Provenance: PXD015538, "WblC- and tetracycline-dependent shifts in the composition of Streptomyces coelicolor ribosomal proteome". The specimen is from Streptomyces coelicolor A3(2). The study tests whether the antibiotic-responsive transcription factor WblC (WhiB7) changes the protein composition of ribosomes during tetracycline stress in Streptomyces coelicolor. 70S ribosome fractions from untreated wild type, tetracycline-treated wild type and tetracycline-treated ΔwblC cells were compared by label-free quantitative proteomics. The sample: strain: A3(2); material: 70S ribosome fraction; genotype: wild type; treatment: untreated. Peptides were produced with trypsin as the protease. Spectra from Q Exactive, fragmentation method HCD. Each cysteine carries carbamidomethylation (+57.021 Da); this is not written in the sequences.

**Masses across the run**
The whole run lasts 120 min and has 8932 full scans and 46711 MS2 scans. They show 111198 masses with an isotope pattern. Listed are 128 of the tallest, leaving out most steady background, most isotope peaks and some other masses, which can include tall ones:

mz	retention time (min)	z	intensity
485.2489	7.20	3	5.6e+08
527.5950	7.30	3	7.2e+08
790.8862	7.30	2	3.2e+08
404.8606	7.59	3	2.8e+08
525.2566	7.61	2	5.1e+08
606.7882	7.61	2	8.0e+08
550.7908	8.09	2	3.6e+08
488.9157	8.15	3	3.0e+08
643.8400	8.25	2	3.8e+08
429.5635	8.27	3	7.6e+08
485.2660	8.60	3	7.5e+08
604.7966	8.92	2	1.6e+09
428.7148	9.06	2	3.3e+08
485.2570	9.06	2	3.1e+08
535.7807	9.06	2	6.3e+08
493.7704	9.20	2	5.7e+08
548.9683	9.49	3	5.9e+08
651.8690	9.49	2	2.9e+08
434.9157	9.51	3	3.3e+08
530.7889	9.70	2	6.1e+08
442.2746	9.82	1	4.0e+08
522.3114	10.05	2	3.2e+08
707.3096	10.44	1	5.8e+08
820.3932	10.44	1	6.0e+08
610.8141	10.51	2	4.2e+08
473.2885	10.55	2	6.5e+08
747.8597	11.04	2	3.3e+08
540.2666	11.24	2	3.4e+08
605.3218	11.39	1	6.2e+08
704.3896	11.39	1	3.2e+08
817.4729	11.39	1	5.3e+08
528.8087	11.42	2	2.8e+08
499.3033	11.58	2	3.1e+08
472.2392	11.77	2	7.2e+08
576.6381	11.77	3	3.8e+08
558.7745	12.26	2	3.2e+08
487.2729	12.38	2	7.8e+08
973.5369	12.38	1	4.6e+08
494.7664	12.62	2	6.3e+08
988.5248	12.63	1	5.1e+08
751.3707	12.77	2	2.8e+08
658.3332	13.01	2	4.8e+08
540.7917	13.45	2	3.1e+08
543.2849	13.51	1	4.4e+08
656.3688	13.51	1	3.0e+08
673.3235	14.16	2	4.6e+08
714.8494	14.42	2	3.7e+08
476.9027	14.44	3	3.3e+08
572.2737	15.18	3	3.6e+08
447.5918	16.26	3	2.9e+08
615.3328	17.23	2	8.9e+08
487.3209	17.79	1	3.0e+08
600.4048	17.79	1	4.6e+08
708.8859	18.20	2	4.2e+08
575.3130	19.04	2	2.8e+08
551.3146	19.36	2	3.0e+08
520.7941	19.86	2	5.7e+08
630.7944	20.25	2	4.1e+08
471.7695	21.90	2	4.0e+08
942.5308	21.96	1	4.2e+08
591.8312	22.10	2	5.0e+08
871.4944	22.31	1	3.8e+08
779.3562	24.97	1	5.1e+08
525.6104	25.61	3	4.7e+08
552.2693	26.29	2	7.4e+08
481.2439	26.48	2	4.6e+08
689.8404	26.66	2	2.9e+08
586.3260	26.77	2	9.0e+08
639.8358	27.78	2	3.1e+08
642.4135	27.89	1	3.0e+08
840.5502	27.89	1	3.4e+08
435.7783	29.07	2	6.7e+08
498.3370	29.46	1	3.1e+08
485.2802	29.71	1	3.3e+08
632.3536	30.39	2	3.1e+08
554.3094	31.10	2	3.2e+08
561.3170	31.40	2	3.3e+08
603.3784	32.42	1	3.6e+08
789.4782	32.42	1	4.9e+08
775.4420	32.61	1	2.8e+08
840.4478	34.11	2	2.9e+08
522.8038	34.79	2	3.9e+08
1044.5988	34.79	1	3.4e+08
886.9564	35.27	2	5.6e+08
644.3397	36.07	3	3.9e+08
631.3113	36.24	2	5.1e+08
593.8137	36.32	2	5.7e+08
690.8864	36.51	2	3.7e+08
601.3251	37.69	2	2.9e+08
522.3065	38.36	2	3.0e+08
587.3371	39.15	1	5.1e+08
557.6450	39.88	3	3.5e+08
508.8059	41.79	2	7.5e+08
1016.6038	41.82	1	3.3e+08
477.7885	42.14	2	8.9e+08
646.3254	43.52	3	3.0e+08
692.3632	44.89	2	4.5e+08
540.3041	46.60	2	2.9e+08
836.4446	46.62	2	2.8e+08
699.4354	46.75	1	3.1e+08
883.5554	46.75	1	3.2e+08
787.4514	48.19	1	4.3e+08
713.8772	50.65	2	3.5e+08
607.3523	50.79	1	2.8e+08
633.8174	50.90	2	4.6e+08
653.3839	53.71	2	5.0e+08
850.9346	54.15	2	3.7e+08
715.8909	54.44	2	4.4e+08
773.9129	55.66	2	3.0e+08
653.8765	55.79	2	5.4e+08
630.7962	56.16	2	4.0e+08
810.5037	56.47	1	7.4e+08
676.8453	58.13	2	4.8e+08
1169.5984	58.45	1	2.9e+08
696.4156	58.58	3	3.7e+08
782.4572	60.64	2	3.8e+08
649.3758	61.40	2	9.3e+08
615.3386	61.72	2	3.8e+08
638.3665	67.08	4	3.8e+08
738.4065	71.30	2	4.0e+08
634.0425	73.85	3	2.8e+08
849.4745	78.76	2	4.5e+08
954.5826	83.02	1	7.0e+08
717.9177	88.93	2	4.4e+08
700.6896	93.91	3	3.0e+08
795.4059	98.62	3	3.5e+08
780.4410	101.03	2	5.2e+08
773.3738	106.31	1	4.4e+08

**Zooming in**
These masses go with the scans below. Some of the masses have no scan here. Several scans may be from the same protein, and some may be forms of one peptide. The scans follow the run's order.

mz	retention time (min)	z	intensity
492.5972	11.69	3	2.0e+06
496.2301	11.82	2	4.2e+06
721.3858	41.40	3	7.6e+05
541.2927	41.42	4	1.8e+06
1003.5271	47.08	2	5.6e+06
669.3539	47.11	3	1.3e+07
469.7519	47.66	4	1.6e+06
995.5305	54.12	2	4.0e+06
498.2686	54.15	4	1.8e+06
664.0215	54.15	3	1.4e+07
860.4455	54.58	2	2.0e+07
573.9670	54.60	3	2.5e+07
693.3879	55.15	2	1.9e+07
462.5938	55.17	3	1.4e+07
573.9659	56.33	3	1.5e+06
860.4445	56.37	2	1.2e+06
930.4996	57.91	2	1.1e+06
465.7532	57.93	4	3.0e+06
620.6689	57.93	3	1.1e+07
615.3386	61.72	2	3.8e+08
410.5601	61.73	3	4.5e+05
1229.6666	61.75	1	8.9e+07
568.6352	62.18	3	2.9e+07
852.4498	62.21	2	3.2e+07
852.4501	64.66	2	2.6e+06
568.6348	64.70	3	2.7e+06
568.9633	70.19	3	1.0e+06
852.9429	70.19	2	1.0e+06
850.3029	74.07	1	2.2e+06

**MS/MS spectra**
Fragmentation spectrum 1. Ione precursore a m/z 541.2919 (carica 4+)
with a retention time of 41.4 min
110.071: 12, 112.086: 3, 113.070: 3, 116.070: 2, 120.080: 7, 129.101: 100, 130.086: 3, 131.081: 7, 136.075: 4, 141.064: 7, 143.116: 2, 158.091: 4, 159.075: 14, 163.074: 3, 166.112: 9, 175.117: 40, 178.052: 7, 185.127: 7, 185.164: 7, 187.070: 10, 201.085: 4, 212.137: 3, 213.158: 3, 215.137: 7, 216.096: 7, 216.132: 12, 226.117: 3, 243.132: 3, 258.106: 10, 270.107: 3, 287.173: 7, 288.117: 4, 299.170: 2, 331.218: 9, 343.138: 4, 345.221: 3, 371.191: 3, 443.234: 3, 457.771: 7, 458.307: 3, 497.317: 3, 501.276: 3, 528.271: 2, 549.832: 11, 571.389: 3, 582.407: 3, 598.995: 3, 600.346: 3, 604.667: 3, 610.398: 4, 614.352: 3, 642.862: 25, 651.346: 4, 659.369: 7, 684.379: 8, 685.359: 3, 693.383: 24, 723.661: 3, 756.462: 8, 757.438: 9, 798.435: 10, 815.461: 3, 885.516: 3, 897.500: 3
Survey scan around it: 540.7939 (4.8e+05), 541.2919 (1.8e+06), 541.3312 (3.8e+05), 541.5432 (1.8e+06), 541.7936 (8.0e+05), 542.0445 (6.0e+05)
Match: ASKTNM(ox)KTGEALVIELERR
Confidence in the match: 99%
From: Small ribosomal subunit protein uS4 (rpsD, Q9KXP5)
Annotated peaks: y1 = 175.117, y11^2 = 642.862, y12^2 = 693.383, b2 = 159.075, int. SK = 216.132, y9^2 = 549.832, int. GE = 187.070, int. GEA = 258.106, y6-17 = 798.435, y2 = 331.218, y2^2 = 166.112, y13^2 = 757.438, y5-18 = 684.379, y7^2 = 457.771, a2 = 131.081, int. TN = 216.096, int. AL = 185.127, int. LV-28 = 185.164, int. IE-28 = 215.137, b2-18 = 141.064, y1-17 = 158.091, int. EA = 201.085, int. TGE = 288.117, y3-17 = 443.234, int. IE = 243.132, y6 = 815.461, y7-17 = 897.500, int. TGE-18 = 270.107, y5-17 = 685.359, b4-17 = 371.191, imm(R-17) = 112.086, y10^2 = 614.352, int. LV = 213.158, int. ELER = 528.271

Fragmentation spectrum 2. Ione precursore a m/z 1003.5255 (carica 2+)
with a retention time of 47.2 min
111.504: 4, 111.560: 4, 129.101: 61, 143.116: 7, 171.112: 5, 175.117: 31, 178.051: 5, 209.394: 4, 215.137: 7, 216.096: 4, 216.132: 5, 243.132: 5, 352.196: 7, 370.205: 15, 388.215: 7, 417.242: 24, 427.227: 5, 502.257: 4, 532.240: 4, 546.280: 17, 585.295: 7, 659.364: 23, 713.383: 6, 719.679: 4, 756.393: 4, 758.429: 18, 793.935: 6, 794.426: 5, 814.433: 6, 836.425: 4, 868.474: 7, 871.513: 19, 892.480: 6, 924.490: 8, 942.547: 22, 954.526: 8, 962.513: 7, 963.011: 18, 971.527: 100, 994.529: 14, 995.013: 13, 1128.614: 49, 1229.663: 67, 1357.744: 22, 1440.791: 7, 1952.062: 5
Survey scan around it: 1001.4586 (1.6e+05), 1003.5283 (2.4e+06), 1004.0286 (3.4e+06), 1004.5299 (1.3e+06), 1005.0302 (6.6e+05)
Match: ASKTNM(ox)KTGEALVIELER
Confidence in the match: 99%
From: Small ribosomal subunit protein uS4 (rpsD, Q9KXP5)
Annotated peaks: prec-64^2 = 971.527, y11 = 1229.663, y10 = 1128.614, y1 = 175.117, y3 = 417.242, y5 = 659.364, y8 = 942.547, y12 = 1357.744, y7 = 871.513, y6 = 758.429, y4 = 546.280, b4-18 = 370.205, prec-18^2 = 994.529, prec-17^2 = 995.013, y16^2 = 924.490, b4 = 388.215, b6-64 = 585.295, y13-64 = 1440.791, int. IE-28 = 215.137, b8-64 = 814.433, b7-64 = 713.383, int. IE = 243.132, int. SK = 216.132, b5 = 502.257, int. TN = 216.096

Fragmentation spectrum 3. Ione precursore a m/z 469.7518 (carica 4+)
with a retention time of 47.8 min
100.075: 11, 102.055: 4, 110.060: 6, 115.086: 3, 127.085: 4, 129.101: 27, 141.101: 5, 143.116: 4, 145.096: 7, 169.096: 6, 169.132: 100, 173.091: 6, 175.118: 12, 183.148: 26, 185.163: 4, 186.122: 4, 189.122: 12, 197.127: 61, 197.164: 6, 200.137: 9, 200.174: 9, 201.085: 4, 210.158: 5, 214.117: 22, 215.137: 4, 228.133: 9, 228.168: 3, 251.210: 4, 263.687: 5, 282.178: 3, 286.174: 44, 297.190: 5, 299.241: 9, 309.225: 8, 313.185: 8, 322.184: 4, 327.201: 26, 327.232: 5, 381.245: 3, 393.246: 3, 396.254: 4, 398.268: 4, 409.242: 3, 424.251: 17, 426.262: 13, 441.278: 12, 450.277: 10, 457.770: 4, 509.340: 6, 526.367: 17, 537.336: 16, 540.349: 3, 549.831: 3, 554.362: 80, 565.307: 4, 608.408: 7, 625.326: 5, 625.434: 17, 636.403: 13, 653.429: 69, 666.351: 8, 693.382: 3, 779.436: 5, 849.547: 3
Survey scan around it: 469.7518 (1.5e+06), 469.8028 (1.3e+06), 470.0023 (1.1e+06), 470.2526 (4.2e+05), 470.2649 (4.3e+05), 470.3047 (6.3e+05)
Against scan 1, the neutral mass is about 286.16 Da lighter. Recurring here: scan 1's y1, y7^2, y9^2 and y12^2.
Match: TNM(ox)KTGEALVIELERR
Confidence in the match: 90%
From: Small ribosomal subunit protein uS4 (rpsD, Q9KXP5)
Annotated peaks: y1 = 175.118, y7^2 = 457.770, imm(E) = 102.055, y12^2 = 693.382, y9^2 = 549.831

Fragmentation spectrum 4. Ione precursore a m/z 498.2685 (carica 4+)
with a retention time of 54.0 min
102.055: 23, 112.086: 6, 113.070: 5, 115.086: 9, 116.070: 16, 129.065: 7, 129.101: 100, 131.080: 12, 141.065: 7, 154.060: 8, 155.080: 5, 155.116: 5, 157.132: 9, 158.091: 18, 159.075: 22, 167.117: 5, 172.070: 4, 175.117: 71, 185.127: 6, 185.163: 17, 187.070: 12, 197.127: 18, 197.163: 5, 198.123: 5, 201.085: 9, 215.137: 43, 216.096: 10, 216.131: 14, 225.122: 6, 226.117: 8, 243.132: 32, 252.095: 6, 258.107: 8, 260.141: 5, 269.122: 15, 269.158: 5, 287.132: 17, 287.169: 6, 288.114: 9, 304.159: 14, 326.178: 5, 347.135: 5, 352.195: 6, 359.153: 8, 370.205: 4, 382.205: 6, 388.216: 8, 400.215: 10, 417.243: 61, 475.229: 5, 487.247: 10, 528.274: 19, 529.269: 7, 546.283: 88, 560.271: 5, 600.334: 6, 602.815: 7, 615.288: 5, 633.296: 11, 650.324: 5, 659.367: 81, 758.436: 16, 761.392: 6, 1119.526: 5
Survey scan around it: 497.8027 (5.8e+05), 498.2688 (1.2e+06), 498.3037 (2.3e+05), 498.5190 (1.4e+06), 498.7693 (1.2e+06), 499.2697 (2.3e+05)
Against scan 2, this peptide measures about 15.99 Da lighter. Recurring here: scan 2's b4, y1, y3, y4, y5 and y6.
Match: ASKTNMKTGEALVIELER
Confidence in the match: 99%
From: Small ribosomal subunit protein uS4 (rpsD, Q9KXP5)
Annotated peaks: y4 = 546.283, y5 = 659.367, y1 = 175.117, y3 = 417.243, int. IE-28 = 215.137, int. IE = 243.132, imm(E) = 102.055, b2 = 159.075, y4-18 = 528.274, y1-17 = 158.091, y2-17 = 287.132, y6 = 758.436, int. SK = 216.131, y2 = 304.159, a2 = 131.080, int. GE = 187.070, b6 = 633.296, int. TN = 216.096, y3-17 = 400.215, int. AL-28 = 157.132, int. TGE = 288.114, int. EA = 201.085, int. GEA = 258.107, int. TGEA = 359.153, b4 = 388.216, b2-18 = 141.065, int. AL = 185.127, imm(R-17) = 112.086, b3 = 287.169, b7 = 761.392, int. IE-18 = 225.122, b6-18 = 615.288, b11^2 = 560.271, int. TNM = 347.135, b3-18 = 269.158, int. SK-18 = 198.123, int. KTNM = 475.229, int. MK = 260.141, b4-18 = 370.205

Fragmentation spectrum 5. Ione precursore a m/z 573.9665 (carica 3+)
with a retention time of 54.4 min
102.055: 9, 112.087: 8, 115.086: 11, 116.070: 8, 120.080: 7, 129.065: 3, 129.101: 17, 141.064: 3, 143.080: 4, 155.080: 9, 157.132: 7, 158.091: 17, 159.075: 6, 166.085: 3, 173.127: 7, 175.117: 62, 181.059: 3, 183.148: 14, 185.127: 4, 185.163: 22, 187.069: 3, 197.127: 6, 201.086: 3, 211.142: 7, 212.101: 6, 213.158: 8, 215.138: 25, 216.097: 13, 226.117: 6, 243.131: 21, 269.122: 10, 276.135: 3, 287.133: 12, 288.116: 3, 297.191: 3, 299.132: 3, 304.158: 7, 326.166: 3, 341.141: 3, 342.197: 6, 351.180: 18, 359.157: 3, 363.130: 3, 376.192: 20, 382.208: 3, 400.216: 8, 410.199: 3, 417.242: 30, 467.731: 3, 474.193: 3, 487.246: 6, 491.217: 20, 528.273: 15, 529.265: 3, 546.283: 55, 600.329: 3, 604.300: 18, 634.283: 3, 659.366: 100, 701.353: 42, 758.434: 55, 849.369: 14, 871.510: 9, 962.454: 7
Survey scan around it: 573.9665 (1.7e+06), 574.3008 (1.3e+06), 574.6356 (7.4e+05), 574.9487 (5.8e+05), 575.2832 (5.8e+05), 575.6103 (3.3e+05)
Against scan 2, the neutral mass is about 286.16 Da lighter. The peaks in common include scan 2's y1, y3, y4, y5, y6 and y7. Moved by the same mass: that scan's b5 to 216.097 (b2 here).
Match: TNM(ox)KTGEALVIELER
Confidence in the match: 99%
From: Small ribosomal subunit protein uS4 (rpsD, Q9KXP5)
Annotated peaks: y5 = 659.366, y1 = 175.117, y6 = 758.434, y4 = 546.283, y3 = 417.242, int. IE-28 = 215.138, int. LV-28 = 185.163, int. IE = 243.131, y1-17 = 158.091, y4-18 = 528.273, b8 = 849.369, b2 = 216.097, y2-17 = 287.133, y7 = 871.510, imm(E) = 102.055, y3-17 = 400.216, imm(R-17) = 112.087, int. LV = 213.158, y2 = 304.158, b9 = 962.454, int. AL-28 = 157.132, int. TG = 159.075, int. VIE = 342.197, int. AL = 185.127, int. GE = 187.069, b3-64 = 299.132, b3 = 363.130, int. TGE = 288.116, int. M(ox)K = 276.135, b4-17 = 474.193, int. TG-18 = 141.064, int. EA = 201.086

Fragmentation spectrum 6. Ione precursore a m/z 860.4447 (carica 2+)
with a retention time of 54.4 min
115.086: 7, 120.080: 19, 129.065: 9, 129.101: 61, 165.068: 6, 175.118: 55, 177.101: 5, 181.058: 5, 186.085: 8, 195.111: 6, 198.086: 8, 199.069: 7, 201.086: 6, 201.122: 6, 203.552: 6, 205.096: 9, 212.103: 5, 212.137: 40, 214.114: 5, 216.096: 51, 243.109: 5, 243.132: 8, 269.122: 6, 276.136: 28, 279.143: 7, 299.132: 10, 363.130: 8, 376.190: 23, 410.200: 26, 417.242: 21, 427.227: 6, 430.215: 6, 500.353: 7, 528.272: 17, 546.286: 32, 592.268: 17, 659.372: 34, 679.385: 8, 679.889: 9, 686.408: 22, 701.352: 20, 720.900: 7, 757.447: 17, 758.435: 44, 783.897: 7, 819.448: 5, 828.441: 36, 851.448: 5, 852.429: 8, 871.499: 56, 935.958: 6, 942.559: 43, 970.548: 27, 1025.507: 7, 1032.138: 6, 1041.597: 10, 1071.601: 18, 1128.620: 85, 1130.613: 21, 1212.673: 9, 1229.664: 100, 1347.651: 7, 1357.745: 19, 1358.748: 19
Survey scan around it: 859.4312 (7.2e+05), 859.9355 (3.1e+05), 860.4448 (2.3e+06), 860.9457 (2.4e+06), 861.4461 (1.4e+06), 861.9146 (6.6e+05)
Same neutral mass as scan 5, at another charge and at about the same time. Recurring here: that scan's b2, b3, y1, y3, y4, y5 and y6.
Match: TNM(ox)KTGEALVIELER
Confidence in the match: 99%
From: Small ribosomal subunit protein uS4 (rpsD, Q9KXP5)
Annotated peaks: y11 = 1229.664, y10 = 1128.620, y1 = 175.118, b2 = 216.096, y6 = 758.435, y8 = 942.559, prec-64^2 = 828.441, y5 = 659.372, y4 = 546.286, int. M(ox)K = 276.136, y3 = 417.242, y12+i = 1358.748, y12 = 1357.745, y9 = 1071.601, b5 = 592.268, y4-18 = 528.272, b3-64 = 299.132, y12^2+i = 679.889, b2-18 = 198.086, y12^2 = 679.385, int. IE = 243.132, b3 = 363.130, b2-17 = 199.069, int. EA = 201.086, b4-64 = 427.227, prec-18^2 = 851.448

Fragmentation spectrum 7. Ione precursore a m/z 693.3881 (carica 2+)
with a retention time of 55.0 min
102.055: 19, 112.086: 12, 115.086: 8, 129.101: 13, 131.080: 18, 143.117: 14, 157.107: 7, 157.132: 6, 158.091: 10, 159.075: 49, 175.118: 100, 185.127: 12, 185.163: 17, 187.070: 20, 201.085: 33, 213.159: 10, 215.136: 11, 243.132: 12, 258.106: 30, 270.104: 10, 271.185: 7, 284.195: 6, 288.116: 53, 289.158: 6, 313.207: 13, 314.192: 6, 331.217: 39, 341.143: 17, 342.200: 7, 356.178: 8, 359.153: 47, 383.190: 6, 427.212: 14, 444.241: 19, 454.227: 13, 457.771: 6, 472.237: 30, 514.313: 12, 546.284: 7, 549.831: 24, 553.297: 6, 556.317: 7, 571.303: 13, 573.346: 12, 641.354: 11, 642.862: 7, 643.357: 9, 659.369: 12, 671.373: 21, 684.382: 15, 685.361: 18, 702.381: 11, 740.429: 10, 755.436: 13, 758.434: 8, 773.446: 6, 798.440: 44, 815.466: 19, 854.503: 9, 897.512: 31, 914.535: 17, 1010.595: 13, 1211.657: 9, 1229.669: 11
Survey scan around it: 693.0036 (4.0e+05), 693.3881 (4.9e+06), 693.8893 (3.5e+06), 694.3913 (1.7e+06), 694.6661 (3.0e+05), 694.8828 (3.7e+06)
Compared with scan 3, this peptide measures about 490.22 Da lighter. The peaks in common include that scan's y1, y7^2 and y9^2.
Match: TGEALVIELERR
Confidence in the match: 99%
From: Small ribosomal subunit protein uS4 (rpsD, Q9KXP5)
Annotated peaks: y1 = 175.118, b3 = 288.116, b2 = 159.075, b4 = 359.153, y6-17 = 798.440, y2 = 331.217, int. EA = 201.085, y7-17 = 897.512, int. GEA = 258.106, b5 = 472.237, y9^2 = 549.831, int. GE = 187.070, imm(E) = 102.055, a5 = 444.241, y6 = 815.466, y5-17 = 685.361, a2 = 131.080, y7 = 914.535, b4-18 = 341.143, int. LV-28 = 185.163, b7 = 684.382, b6 = 571.303, y8-17 = 1010.595, b5-18 = 454.227, y2-18 = 313.207, int. AL = 185.127, imm(R-17) = 112.086, y4 = 573.346, int. IE = 243.132, y8^2 = 514.313, int. IE-28 = 215.136, y5 = 702.381, b3-18 = 270.104, int. LV = 213.159, y1-17 = 158.091, b11 = 1211.657, y4-17 = 556.317, y1-18 = 157.107, int. VIE = 342.200, y11^2 = 642.862, int. ALV = 284.195, int. AL-28 = 157.132, y2-17 = 314.192, y7^2 = 457.771, b6-18 = 553.297

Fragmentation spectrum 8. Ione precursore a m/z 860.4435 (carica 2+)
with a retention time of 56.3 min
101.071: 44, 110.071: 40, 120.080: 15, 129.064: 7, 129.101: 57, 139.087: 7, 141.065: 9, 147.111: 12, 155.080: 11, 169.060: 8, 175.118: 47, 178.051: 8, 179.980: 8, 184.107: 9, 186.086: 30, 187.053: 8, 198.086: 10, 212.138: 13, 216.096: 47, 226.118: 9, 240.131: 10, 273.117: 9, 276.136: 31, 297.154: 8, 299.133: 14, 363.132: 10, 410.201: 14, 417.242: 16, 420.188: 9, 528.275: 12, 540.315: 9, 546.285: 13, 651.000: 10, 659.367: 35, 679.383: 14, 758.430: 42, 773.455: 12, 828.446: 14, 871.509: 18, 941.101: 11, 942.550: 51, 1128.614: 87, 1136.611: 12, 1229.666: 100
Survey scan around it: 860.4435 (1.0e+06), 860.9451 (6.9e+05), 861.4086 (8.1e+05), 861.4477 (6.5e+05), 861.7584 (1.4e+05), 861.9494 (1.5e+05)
The same precursor as scan 6, but 2 min later. Recurring here: that scan's y3, y4, y5, y6, y8, y10, y11 and y12^2.
Match: TNM(ox)KTGEALVIELER
Confidence in the match: 99%
From: Small ribosomal subunit protein uS4 (rpsD, Q9KXP5)
Annotated peaks: y11 = 1229.666, y10 = 1128.614, y8 = 942.550, b2 = 216.096, y1 = 175.118, y6 = 758.430, y5 = 659.367, int. M(ox)K = 276.136, y7 = 871.509, y3 = 417.242, b3-64 = 299.133, prec-64^2 = 828.446, y12^2 = 679.383, y4 = 546.285, y4-18 = 528.275, b2-18 = 198.086, b3 = 363.132

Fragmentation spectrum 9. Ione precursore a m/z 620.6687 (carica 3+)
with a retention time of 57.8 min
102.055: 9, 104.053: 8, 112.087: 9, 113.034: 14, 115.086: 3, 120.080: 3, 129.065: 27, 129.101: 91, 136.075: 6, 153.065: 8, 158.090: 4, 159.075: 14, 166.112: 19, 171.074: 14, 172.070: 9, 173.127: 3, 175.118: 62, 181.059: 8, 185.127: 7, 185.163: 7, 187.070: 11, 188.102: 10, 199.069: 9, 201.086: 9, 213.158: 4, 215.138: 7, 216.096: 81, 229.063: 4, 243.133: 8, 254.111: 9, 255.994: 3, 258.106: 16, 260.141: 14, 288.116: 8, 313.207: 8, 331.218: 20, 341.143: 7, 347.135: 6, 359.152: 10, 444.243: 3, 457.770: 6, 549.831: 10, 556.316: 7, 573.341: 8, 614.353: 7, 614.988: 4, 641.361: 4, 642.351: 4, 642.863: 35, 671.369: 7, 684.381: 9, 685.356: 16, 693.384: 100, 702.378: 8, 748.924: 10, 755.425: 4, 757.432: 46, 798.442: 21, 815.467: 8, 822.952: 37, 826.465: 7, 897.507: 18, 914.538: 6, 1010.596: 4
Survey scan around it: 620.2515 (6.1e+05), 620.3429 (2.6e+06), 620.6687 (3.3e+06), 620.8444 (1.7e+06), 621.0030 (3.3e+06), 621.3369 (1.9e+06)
Against scan 3, the neutral mass is about 15.99 Da lighter. Recurring here: that scan's y1, y7^2, y9^2 and y12^2.
Match: TNMKTGEALVIELERR
Confidence in the match: 99%
From: Small ribosomal subunit protein uS4 (rpsD, Q9KXP5)
Annotated peaks: y12^2 = 693.384, b2 = 216.096, y1 = 175.118, y13^2 = 757.432, y14^2 = 822.952, y11^2 = 642.863, y6-17 = 798.442, y2 = 331.218, y2^2 = 166.112, y7-17 = 897.507, y5-17 = 685.356, int. GEA = 258.106, int. MK = 260.141, int. TG = 159.075, int. GE = 187.070, a2 = 188.102, y13-17^2 = 748.924, int. TGEA = 359.152, y9^2 = 549.831, b2-17 = 199.069, int. EA = 201.086, imm(R-17) = 112.087, imm(E) = 102.055, int. TGE = 288.116, y4 = 573.341, imm(M) = 104.053, int. IE = 243.133, y6 = 815.467, y5 = 702.378, y2-18 = 313.207, int. IE-28 = 215.138, y4-17 = 556.316, y10^2 = 614.353, int. AL = 185.127, int. LV-28 = 185.163, y7^2 = 457.770, b3 = 347.135, y7 = 914.538, y8-17 = 1010.596, y1-17 = 158.090, int. LV = 213.158, prec-17^3 = 614.988

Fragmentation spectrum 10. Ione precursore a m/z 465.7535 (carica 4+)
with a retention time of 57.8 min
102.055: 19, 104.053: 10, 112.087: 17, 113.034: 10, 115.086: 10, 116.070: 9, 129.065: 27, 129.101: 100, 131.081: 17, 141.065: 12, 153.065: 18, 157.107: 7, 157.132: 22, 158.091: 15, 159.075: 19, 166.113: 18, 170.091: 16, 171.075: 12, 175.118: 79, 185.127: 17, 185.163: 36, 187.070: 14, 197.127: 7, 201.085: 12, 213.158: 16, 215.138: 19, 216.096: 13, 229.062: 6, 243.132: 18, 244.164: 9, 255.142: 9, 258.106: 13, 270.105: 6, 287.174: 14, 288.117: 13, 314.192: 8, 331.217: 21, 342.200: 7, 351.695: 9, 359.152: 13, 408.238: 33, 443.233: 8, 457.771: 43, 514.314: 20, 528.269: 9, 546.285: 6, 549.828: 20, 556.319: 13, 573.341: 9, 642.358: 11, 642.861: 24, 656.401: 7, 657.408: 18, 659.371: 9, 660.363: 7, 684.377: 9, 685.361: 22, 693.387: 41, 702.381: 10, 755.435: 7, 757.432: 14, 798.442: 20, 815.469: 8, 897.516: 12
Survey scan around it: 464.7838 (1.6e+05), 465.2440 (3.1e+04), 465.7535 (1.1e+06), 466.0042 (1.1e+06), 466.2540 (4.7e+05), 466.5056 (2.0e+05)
The same neutral mass as scan 9, in a different charge state and at about the same time. Recurring here: that scan's y4, y5, y6, y7^2, y9^2, y11^2, y12^2 and y13^2.
Match: TNMKTGEALVIELERR
Confidence in the match: 99%
From: Small ribosomal subunit protein uS4 (rpsD, Q9KXP5)
Annotated peaks: y1 = 175.118, y7^2 = 457.771, y12^2 = 693.387, int. LV-28 = 185.163, y6^2 = 408.238, y11^2 = 642.861, y5-17 = 685.361, int. AL-28 = 157.132, y2 = 331.217, y8^2 = 514.314, y9^2 = 549.828, y6-17 = 798.442, int. TG = 159.075, imm(E) = 102.055, int. IE-28 = 215.138, int. IE = 243.132, y2^2 = 166.113, int. AL = 185.127, imm(R-17) = 112.087, int. TG-28 = 131.081, int. LV = 213.158, y1-17 = 158.091, y4^2 = 287.174, y13^2 = 757.432, int. GE = 187.070, b2 = 216.096, int. TGE = 288.117, int. TGEA = 359.152, int. GEA = 258.106, y4-17 = 556.319, int. EA = 201.085, int. TG-18 = 141.065, imm(M) = 104.053, y5 = 702.381, y5-18 = 684.377, y4 = 573.341, y5^2 = 351.695, int. ELER = 528.269, y3-17 = 443.233, y2-17 = 314.192, y6 = 815.469, y1-18 = 157.107, int. VIE = 342.200, int. TGE-18 = 270.105

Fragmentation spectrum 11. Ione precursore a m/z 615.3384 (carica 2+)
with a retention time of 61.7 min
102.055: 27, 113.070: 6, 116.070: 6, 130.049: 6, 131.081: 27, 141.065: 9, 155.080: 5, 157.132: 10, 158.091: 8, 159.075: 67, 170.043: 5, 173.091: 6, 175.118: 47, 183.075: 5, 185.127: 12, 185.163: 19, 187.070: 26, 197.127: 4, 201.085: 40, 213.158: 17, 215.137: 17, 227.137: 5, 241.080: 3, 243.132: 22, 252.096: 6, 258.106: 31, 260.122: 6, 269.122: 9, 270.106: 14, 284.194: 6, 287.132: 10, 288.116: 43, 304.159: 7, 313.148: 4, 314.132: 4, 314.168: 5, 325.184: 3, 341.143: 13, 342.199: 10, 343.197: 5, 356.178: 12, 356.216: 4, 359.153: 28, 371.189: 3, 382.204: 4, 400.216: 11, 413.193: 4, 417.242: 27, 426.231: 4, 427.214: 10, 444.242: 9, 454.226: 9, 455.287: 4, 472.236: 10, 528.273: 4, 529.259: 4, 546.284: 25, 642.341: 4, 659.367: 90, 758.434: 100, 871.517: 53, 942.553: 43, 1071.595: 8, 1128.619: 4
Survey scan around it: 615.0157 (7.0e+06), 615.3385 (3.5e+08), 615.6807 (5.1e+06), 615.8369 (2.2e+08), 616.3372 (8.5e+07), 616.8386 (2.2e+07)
Against scan 7, the neutral mass is about 156.10 Da lighter. The peaks in common include that scan's b2, b3, b4, b5 and y1. Moved by the same mass: that scan's y4 to 417.242 (y3 here), y5 to 546.284 (y4 here), y6 to 659.367 (y5 here), y7 to 758.434 (y6 here).
Match: TGEALVIELER
Confidence in the match: 99%
From: Small ribosomal subunit protein uS4 (rpsD, Q9KXP5)
Annotated peaks: y6 = 758.434, y5 = 659.367, b2 = 159.075, y7 = 871.517, y1 = 175.118, y8 = 942.553, b3 = 288.116, int. EA = 201.085, int. GEA = 258.106, b4 = 359.153, y3 = 417.242, a2 = 131.081, imm(E) = 102.055, int. GE = 187.070, y4 = 546.284, int. IE = 243.132, int. LV-28 = 185.163, int. IE-28 = 215.137, int. LV = 213.158, b3-18 = 270.106, b4-18 = 341.143, int. AL = 185.127, y3-17 = 400.216, b5 = 472.236, y2-17 = 287.132, int. AL-28 = 157.132, int. VIE = 342.199, b5-18 = 454.226, b2-18 = 141.065, a5 = 444.242, y1-17 = 158.091, y9 = 1071.595, y2 = 304.159, int. ALV = 284.194, int. EA-28 = 173.091, a3 = 260.122, int. EAL = 314.168, int. EA-18 = 183.075, y10 = 1128.619, y4-17 = 529.259, y4-18 = 528.273, int. IEL = 356.216, y5-17 = 642.341, int. GEAL = 371.189

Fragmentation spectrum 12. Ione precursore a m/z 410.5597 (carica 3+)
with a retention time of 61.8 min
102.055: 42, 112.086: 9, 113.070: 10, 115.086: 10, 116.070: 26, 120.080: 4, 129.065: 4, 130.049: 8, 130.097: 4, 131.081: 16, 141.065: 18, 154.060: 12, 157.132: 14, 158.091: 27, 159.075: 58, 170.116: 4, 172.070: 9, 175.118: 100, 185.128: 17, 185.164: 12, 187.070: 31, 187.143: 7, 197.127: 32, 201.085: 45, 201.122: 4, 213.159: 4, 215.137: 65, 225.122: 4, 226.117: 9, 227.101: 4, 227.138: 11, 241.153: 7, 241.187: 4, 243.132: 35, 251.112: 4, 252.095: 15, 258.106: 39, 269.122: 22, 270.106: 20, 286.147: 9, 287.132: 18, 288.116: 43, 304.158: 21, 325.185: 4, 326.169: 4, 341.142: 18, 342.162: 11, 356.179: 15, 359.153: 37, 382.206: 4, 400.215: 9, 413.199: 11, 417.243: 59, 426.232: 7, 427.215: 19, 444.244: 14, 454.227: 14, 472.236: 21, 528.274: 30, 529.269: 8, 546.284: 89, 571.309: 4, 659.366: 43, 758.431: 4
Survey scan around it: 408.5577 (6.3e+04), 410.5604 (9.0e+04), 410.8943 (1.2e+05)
The same neutral mass as scan 11, in a different charge state and at about the same time. The peaks in common include that scan's b4, b5, y1, y2, y3, y4, y5 and y6.
Match: TGEALVIELER
Confidence in the match: 99%
From: Small ribosomal subunit protein uS4 (rpsD, Q9KXP5)
Annotated peaks: y1 = 175.118, y4 = 546.284, int. IE-28 = 215.137, y3 = 417.243, b2 = 159.075, int. EA = 201.085, y5 = 659.366, b3 = 288.116, imm(E) = 102.055, int. GEA = 258.106, b4 = 359.153, int. IE = 243.132, int. GE = 187.070, y4-18 = 528.274, y1-17 = 158.091, y2 = 304.158, b5 = 472.236, b3-18 = 270.106, b2-18 = 141.065, y2-17 = 287.132, b4-18 = 341.142, int. AL = 185.128, a2 = 131.081, a5 = 444.244, b5-18 = 454.227, int. AL-28 = 157.132, int. LV-28 = 185.164, imm(R-17) = 112.086, y2-18 = 286.147, y3-17 = 400.215, int. LV = 213.159, y6 = 758.431, int. IE-18 = 225.122, b6 = 571.309

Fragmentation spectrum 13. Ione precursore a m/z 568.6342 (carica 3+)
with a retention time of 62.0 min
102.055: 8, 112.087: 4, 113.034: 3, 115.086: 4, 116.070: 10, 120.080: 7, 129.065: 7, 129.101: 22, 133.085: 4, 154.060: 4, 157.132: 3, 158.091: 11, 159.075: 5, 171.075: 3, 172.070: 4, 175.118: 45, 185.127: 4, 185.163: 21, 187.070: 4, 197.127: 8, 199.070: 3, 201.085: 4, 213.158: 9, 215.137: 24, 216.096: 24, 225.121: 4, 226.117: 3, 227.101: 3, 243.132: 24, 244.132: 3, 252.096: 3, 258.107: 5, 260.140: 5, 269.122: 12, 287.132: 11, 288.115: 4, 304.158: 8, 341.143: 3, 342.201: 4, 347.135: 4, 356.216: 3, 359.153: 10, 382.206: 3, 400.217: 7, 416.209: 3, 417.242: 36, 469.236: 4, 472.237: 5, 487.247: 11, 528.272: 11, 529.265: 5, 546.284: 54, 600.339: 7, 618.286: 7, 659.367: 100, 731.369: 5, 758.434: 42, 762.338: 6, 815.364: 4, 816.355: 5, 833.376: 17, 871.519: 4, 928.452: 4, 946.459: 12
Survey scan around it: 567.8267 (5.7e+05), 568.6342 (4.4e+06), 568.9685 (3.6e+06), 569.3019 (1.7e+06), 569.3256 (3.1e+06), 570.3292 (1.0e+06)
Relative to scan 8, this peptide measures about 15.99 Da lighter. Recurring here: that scan's b2, y1, y3, y4, y5, y6 and y7. Shifted by that mass: scan 8's b3 to 347.135.
Match: TNMKTGEALVIELER
Confidence in the match: 99%
From: Small ribosomal subunit protein uS4 (rpsD, Q9KXP5)
Annotated peaks: y5 = 659.367, y4 = 546.284, y1 = 175.118, y6 = 758.434, y3 = 417.242, int. IE = 243.132, b2 = 216.096, int. IE-28 = 215.137, int. LV-28 = 185.163, b8 = 833.376, b9 = 946.459, y2-17 = 287.132, y4-18 = 528.272, y1-17 = 158.091, int. TGEA = 359.153, int. LV = 213.158, y2 = 304.158, imm(E) = 102.055, y3-17 = 400.217, b7 = 762.338, int. TG = 159.075, int. MK = 260.140, int. GEA = 258.107, b8-17 = 816.355, int. TGE = 288.115, y7 = 871.519, b8-18 = 815.364, b9-18 = 928.452, b3 = 347.135, imm(R-17) = 112.087, int. VIE = 342.201, int. EA = 201.085, int. AL = 185.127, int. IE-18 = 225.121, int. GE = 187.070, int. IEL = 356.216, int. AL-28 = 157.132, int. KTGE = 416.209, b2-17 = 199.070

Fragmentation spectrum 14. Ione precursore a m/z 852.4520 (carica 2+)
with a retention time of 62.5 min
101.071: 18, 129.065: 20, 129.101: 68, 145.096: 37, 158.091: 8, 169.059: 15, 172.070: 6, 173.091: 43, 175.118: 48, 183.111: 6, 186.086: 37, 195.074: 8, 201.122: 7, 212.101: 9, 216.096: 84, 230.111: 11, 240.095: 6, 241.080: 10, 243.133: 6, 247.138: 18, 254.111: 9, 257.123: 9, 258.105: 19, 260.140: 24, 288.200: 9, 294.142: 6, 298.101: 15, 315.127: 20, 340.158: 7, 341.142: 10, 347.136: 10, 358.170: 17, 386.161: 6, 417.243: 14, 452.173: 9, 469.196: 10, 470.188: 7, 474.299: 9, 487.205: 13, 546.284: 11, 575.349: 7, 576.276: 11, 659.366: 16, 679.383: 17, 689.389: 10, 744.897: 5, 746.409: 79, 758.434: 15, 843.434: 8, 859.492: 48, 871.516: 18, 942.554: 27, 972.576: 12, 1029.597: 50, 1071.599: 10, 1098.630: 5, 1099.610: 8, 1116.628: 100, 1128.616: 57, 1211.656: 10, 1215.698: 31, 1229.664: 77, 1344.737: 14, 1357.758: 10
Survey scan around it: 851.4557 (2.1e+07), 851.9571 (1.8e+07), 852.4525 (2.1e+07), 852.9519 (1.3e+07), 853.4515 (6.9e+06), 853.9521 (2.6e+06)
Same neutral mass as scan 13, at another charge and at about the same time. Recurring here: that scan's b2, b3, y1, y3, y4, y5, y6 and y7.
Match: TNMKTGEALVIELER
Confidence in the match: 99%
From: Small ribosomal subunit protein uS4 (rpsD, Q9KXP5)
Annotated peaks: b2 = 216.096, y11 = 1229.664, y10 = 1128.616, y1 = 175.118, y8 = 942.554, int. GEA = 258.105, y7 = 871.516, y12^2 = 679.383, y5 = 659.366, y6 = 758.434, y3 = 417.243, y4 = 546.284, b5 = 576.276, b3 = 347.136, y12 = 1357.758, y9 = 1071.599, y11-18 = 1211.656, y1-17 = 158.091, prec-18^2 = 843.434, int. GEA-18 = 240.095, y13^2 = 744.897

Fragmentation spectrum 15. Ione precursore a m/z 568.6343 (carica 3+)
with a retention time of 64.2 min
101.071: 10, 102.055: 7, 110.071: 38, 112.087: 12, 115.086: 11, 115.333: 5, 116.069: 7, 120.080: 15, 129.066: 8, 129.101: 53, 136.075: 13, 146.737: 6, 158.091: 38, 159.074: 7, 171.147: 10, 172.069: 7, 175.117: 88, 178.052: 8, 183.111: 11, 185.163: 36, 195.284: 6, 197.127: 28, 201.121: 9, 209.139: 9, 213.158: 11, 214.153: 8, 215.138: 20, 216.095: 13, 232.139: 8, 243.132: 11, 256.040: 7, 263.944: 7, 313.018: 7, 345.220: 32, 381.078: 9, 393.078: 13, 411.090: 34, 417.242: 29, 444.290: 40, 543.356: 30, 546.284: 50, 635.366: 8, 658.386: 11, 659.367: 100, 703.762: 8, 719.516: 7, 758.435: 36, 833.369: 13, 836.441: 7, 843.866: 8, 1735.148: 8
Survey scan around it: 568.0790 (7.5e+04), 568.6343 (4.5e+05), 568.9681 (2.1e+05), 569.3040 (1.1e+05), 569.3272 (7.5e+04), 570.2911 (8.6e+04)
Same precursor as scan 13, but 2 min later. Recurring here: that scan's b2, b8, y1, y3, y4, y5 and y6.
Match: TNMKTGEALVIELER
Confidence in the match: 99%
From: Small ribosomal subunit protein uS4 (rpsD, Q9KXP5)
Annotated peaks: y5 = 659.367, y1 = 175.117, y4 = 546.284, y1-17 = 158.091, y6 = 758.435, y3 = 417.242, b2 = 216.095, b8 = 833.369, imm(R-17) = 112.087, imm(E) = 102.055

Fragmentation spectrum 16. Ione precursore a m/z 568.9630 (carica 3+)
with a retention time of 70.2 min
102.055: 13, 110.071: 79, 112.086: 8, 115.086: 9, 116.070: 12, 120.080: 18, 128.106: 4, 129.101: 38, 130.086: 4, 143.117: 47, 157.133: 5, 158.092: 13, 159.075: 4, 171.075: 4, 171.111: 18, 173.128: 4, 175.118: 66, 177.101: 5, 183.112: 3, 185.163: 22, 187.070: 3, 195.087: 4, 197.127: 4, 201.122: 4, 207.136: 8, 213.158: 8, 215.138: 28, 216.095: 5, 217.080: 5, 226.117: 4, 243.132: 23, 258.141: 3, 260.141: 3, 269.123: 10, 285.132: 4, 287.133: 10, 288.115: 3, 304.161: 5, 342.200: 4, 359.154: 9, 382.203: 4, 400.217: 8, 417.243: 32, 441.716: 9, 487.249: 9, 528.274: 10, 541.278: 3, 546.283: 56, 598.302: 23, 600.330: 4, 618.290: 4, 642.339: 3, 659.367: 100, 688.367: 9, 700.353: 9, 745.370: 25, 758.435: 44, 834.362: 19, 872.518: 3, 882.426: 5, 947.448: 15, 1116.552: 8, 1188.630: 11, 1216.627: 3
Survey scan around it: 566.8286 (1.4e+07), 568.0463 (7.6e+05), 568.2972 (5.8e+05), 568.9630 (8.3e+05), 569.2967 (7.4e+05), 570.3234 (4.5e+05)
Compared with scan 14, the neutral mass is about 0.98 Da heavier. Recurring here: that scan's y1, y3, y4, y5 and y6. Moved by the same mass: that scan's b2 to 217.080.
Match: TN(deam)MKTGEALVIELER
Confidence in the match: 90%
From: Small ribosomal subunit protein uS4 (rpsD, Q9KXP5)
Annotated peaks: y5 = 659.367, y1 = 175.118, y4 = 546.283, y6 = 758.435, y3 = 417.243, int. IE-28 = 215.138, int. IE = 243.132, int. LV-28 = 185.163, b8 = 834.362, b9 = 947.448, y1-17 = 158.092, imm(E) = 102.055, y4-18 = 528.274, y2-17 = 287.133, int. TGEA = 359.154, imm(R-17) = 112.086, y3-17 = 400.217, int. LV = 213.158, y2 = 304.161, b2 = 217.080, int. TG = 159.075, int. VIE = 342.200, int. GE = 187.070, int. TGE = 288.115, y5-17 = 642.339, int. MK = 260.141

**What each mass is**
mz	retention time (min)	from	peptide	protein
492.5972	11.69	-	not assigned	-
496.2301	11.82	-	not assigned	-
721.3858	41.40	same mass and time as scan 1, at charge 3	ASKTNM(ox)KTGEALVIELERR	rpsD
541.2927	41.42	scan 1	ASKTNM(ox)KTGEALVIELERR	rpsD
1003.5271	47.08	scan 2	ASKTNM(ox)KTGEALVIELER	rpsD
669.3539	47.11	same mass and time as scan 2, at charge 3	ASKTNM(ox)KTGEALVIELER	rpsD
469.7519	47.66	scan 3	TNM(ox)KTGEALVIELERR	rpsD
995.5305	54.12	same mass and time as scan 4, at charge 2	ASKTNMKTGEALVIELER	rpsD
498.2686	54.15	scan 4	ASKTNMKTGEALVIELER	rpsD
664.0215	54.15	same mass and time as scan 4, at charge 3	ASKTNMKTGEALVIELER	rpsD
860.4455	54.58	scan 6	TNM(ox)KTGEALVIELER	rpsD
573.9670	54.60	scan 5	TNM(ox)KTGEALVIELER	rpsD
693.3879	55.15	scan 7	TGEALVIELERR	rpsD
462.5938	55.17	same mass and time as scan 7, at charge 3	TGEALVIELERR	rpsD
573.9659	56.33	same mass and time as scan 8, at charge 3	TNM(ox)KTGEALVIELER	rpsD
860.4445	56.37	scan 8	TNM(ox)KTGEALVIELER	rpsD
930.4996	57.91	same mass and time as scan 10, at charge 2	TNMKTGEALVIELERR	rpsD
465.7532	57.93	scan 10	TNMKTGEALVIELERR	rpsD
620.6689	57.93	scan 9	TNMKTGEALVIELERR	rpsD
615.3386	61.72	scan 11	TGEALVIELER	rpsD
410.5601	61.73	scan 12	TGEALVIELER	rpsD
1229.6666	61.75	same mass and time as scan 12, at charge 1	TGEALVIELER	rpsD
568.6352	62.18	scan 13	TNMKTGEALVIELER	rpsD
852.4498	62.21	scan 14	TNMKTGEALVIELER	rpsD
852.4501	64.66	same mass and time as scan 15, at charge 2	TNMKTGEALVIELER	rpsD
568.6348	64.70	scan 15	TNMKTGEALVIELER	rpsD
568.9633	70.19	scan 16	TN(deam)MKTGEALVIELER	rpsD
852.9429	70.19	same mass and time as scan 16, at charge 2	TN(deam)MKTGEALVIELER	rpsD
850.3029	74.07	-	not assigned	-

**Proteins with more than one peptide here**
- Scans 1, 2, 3, 4, 5, 6, 7, 8, 9, 10, 11, 12, 13, 14, 15 and 16: 6 peptides of Small ribosomal subunit protein uS4 (rpsD, Q9KXP5). These scans cover residues 75-93 of its 204 residues.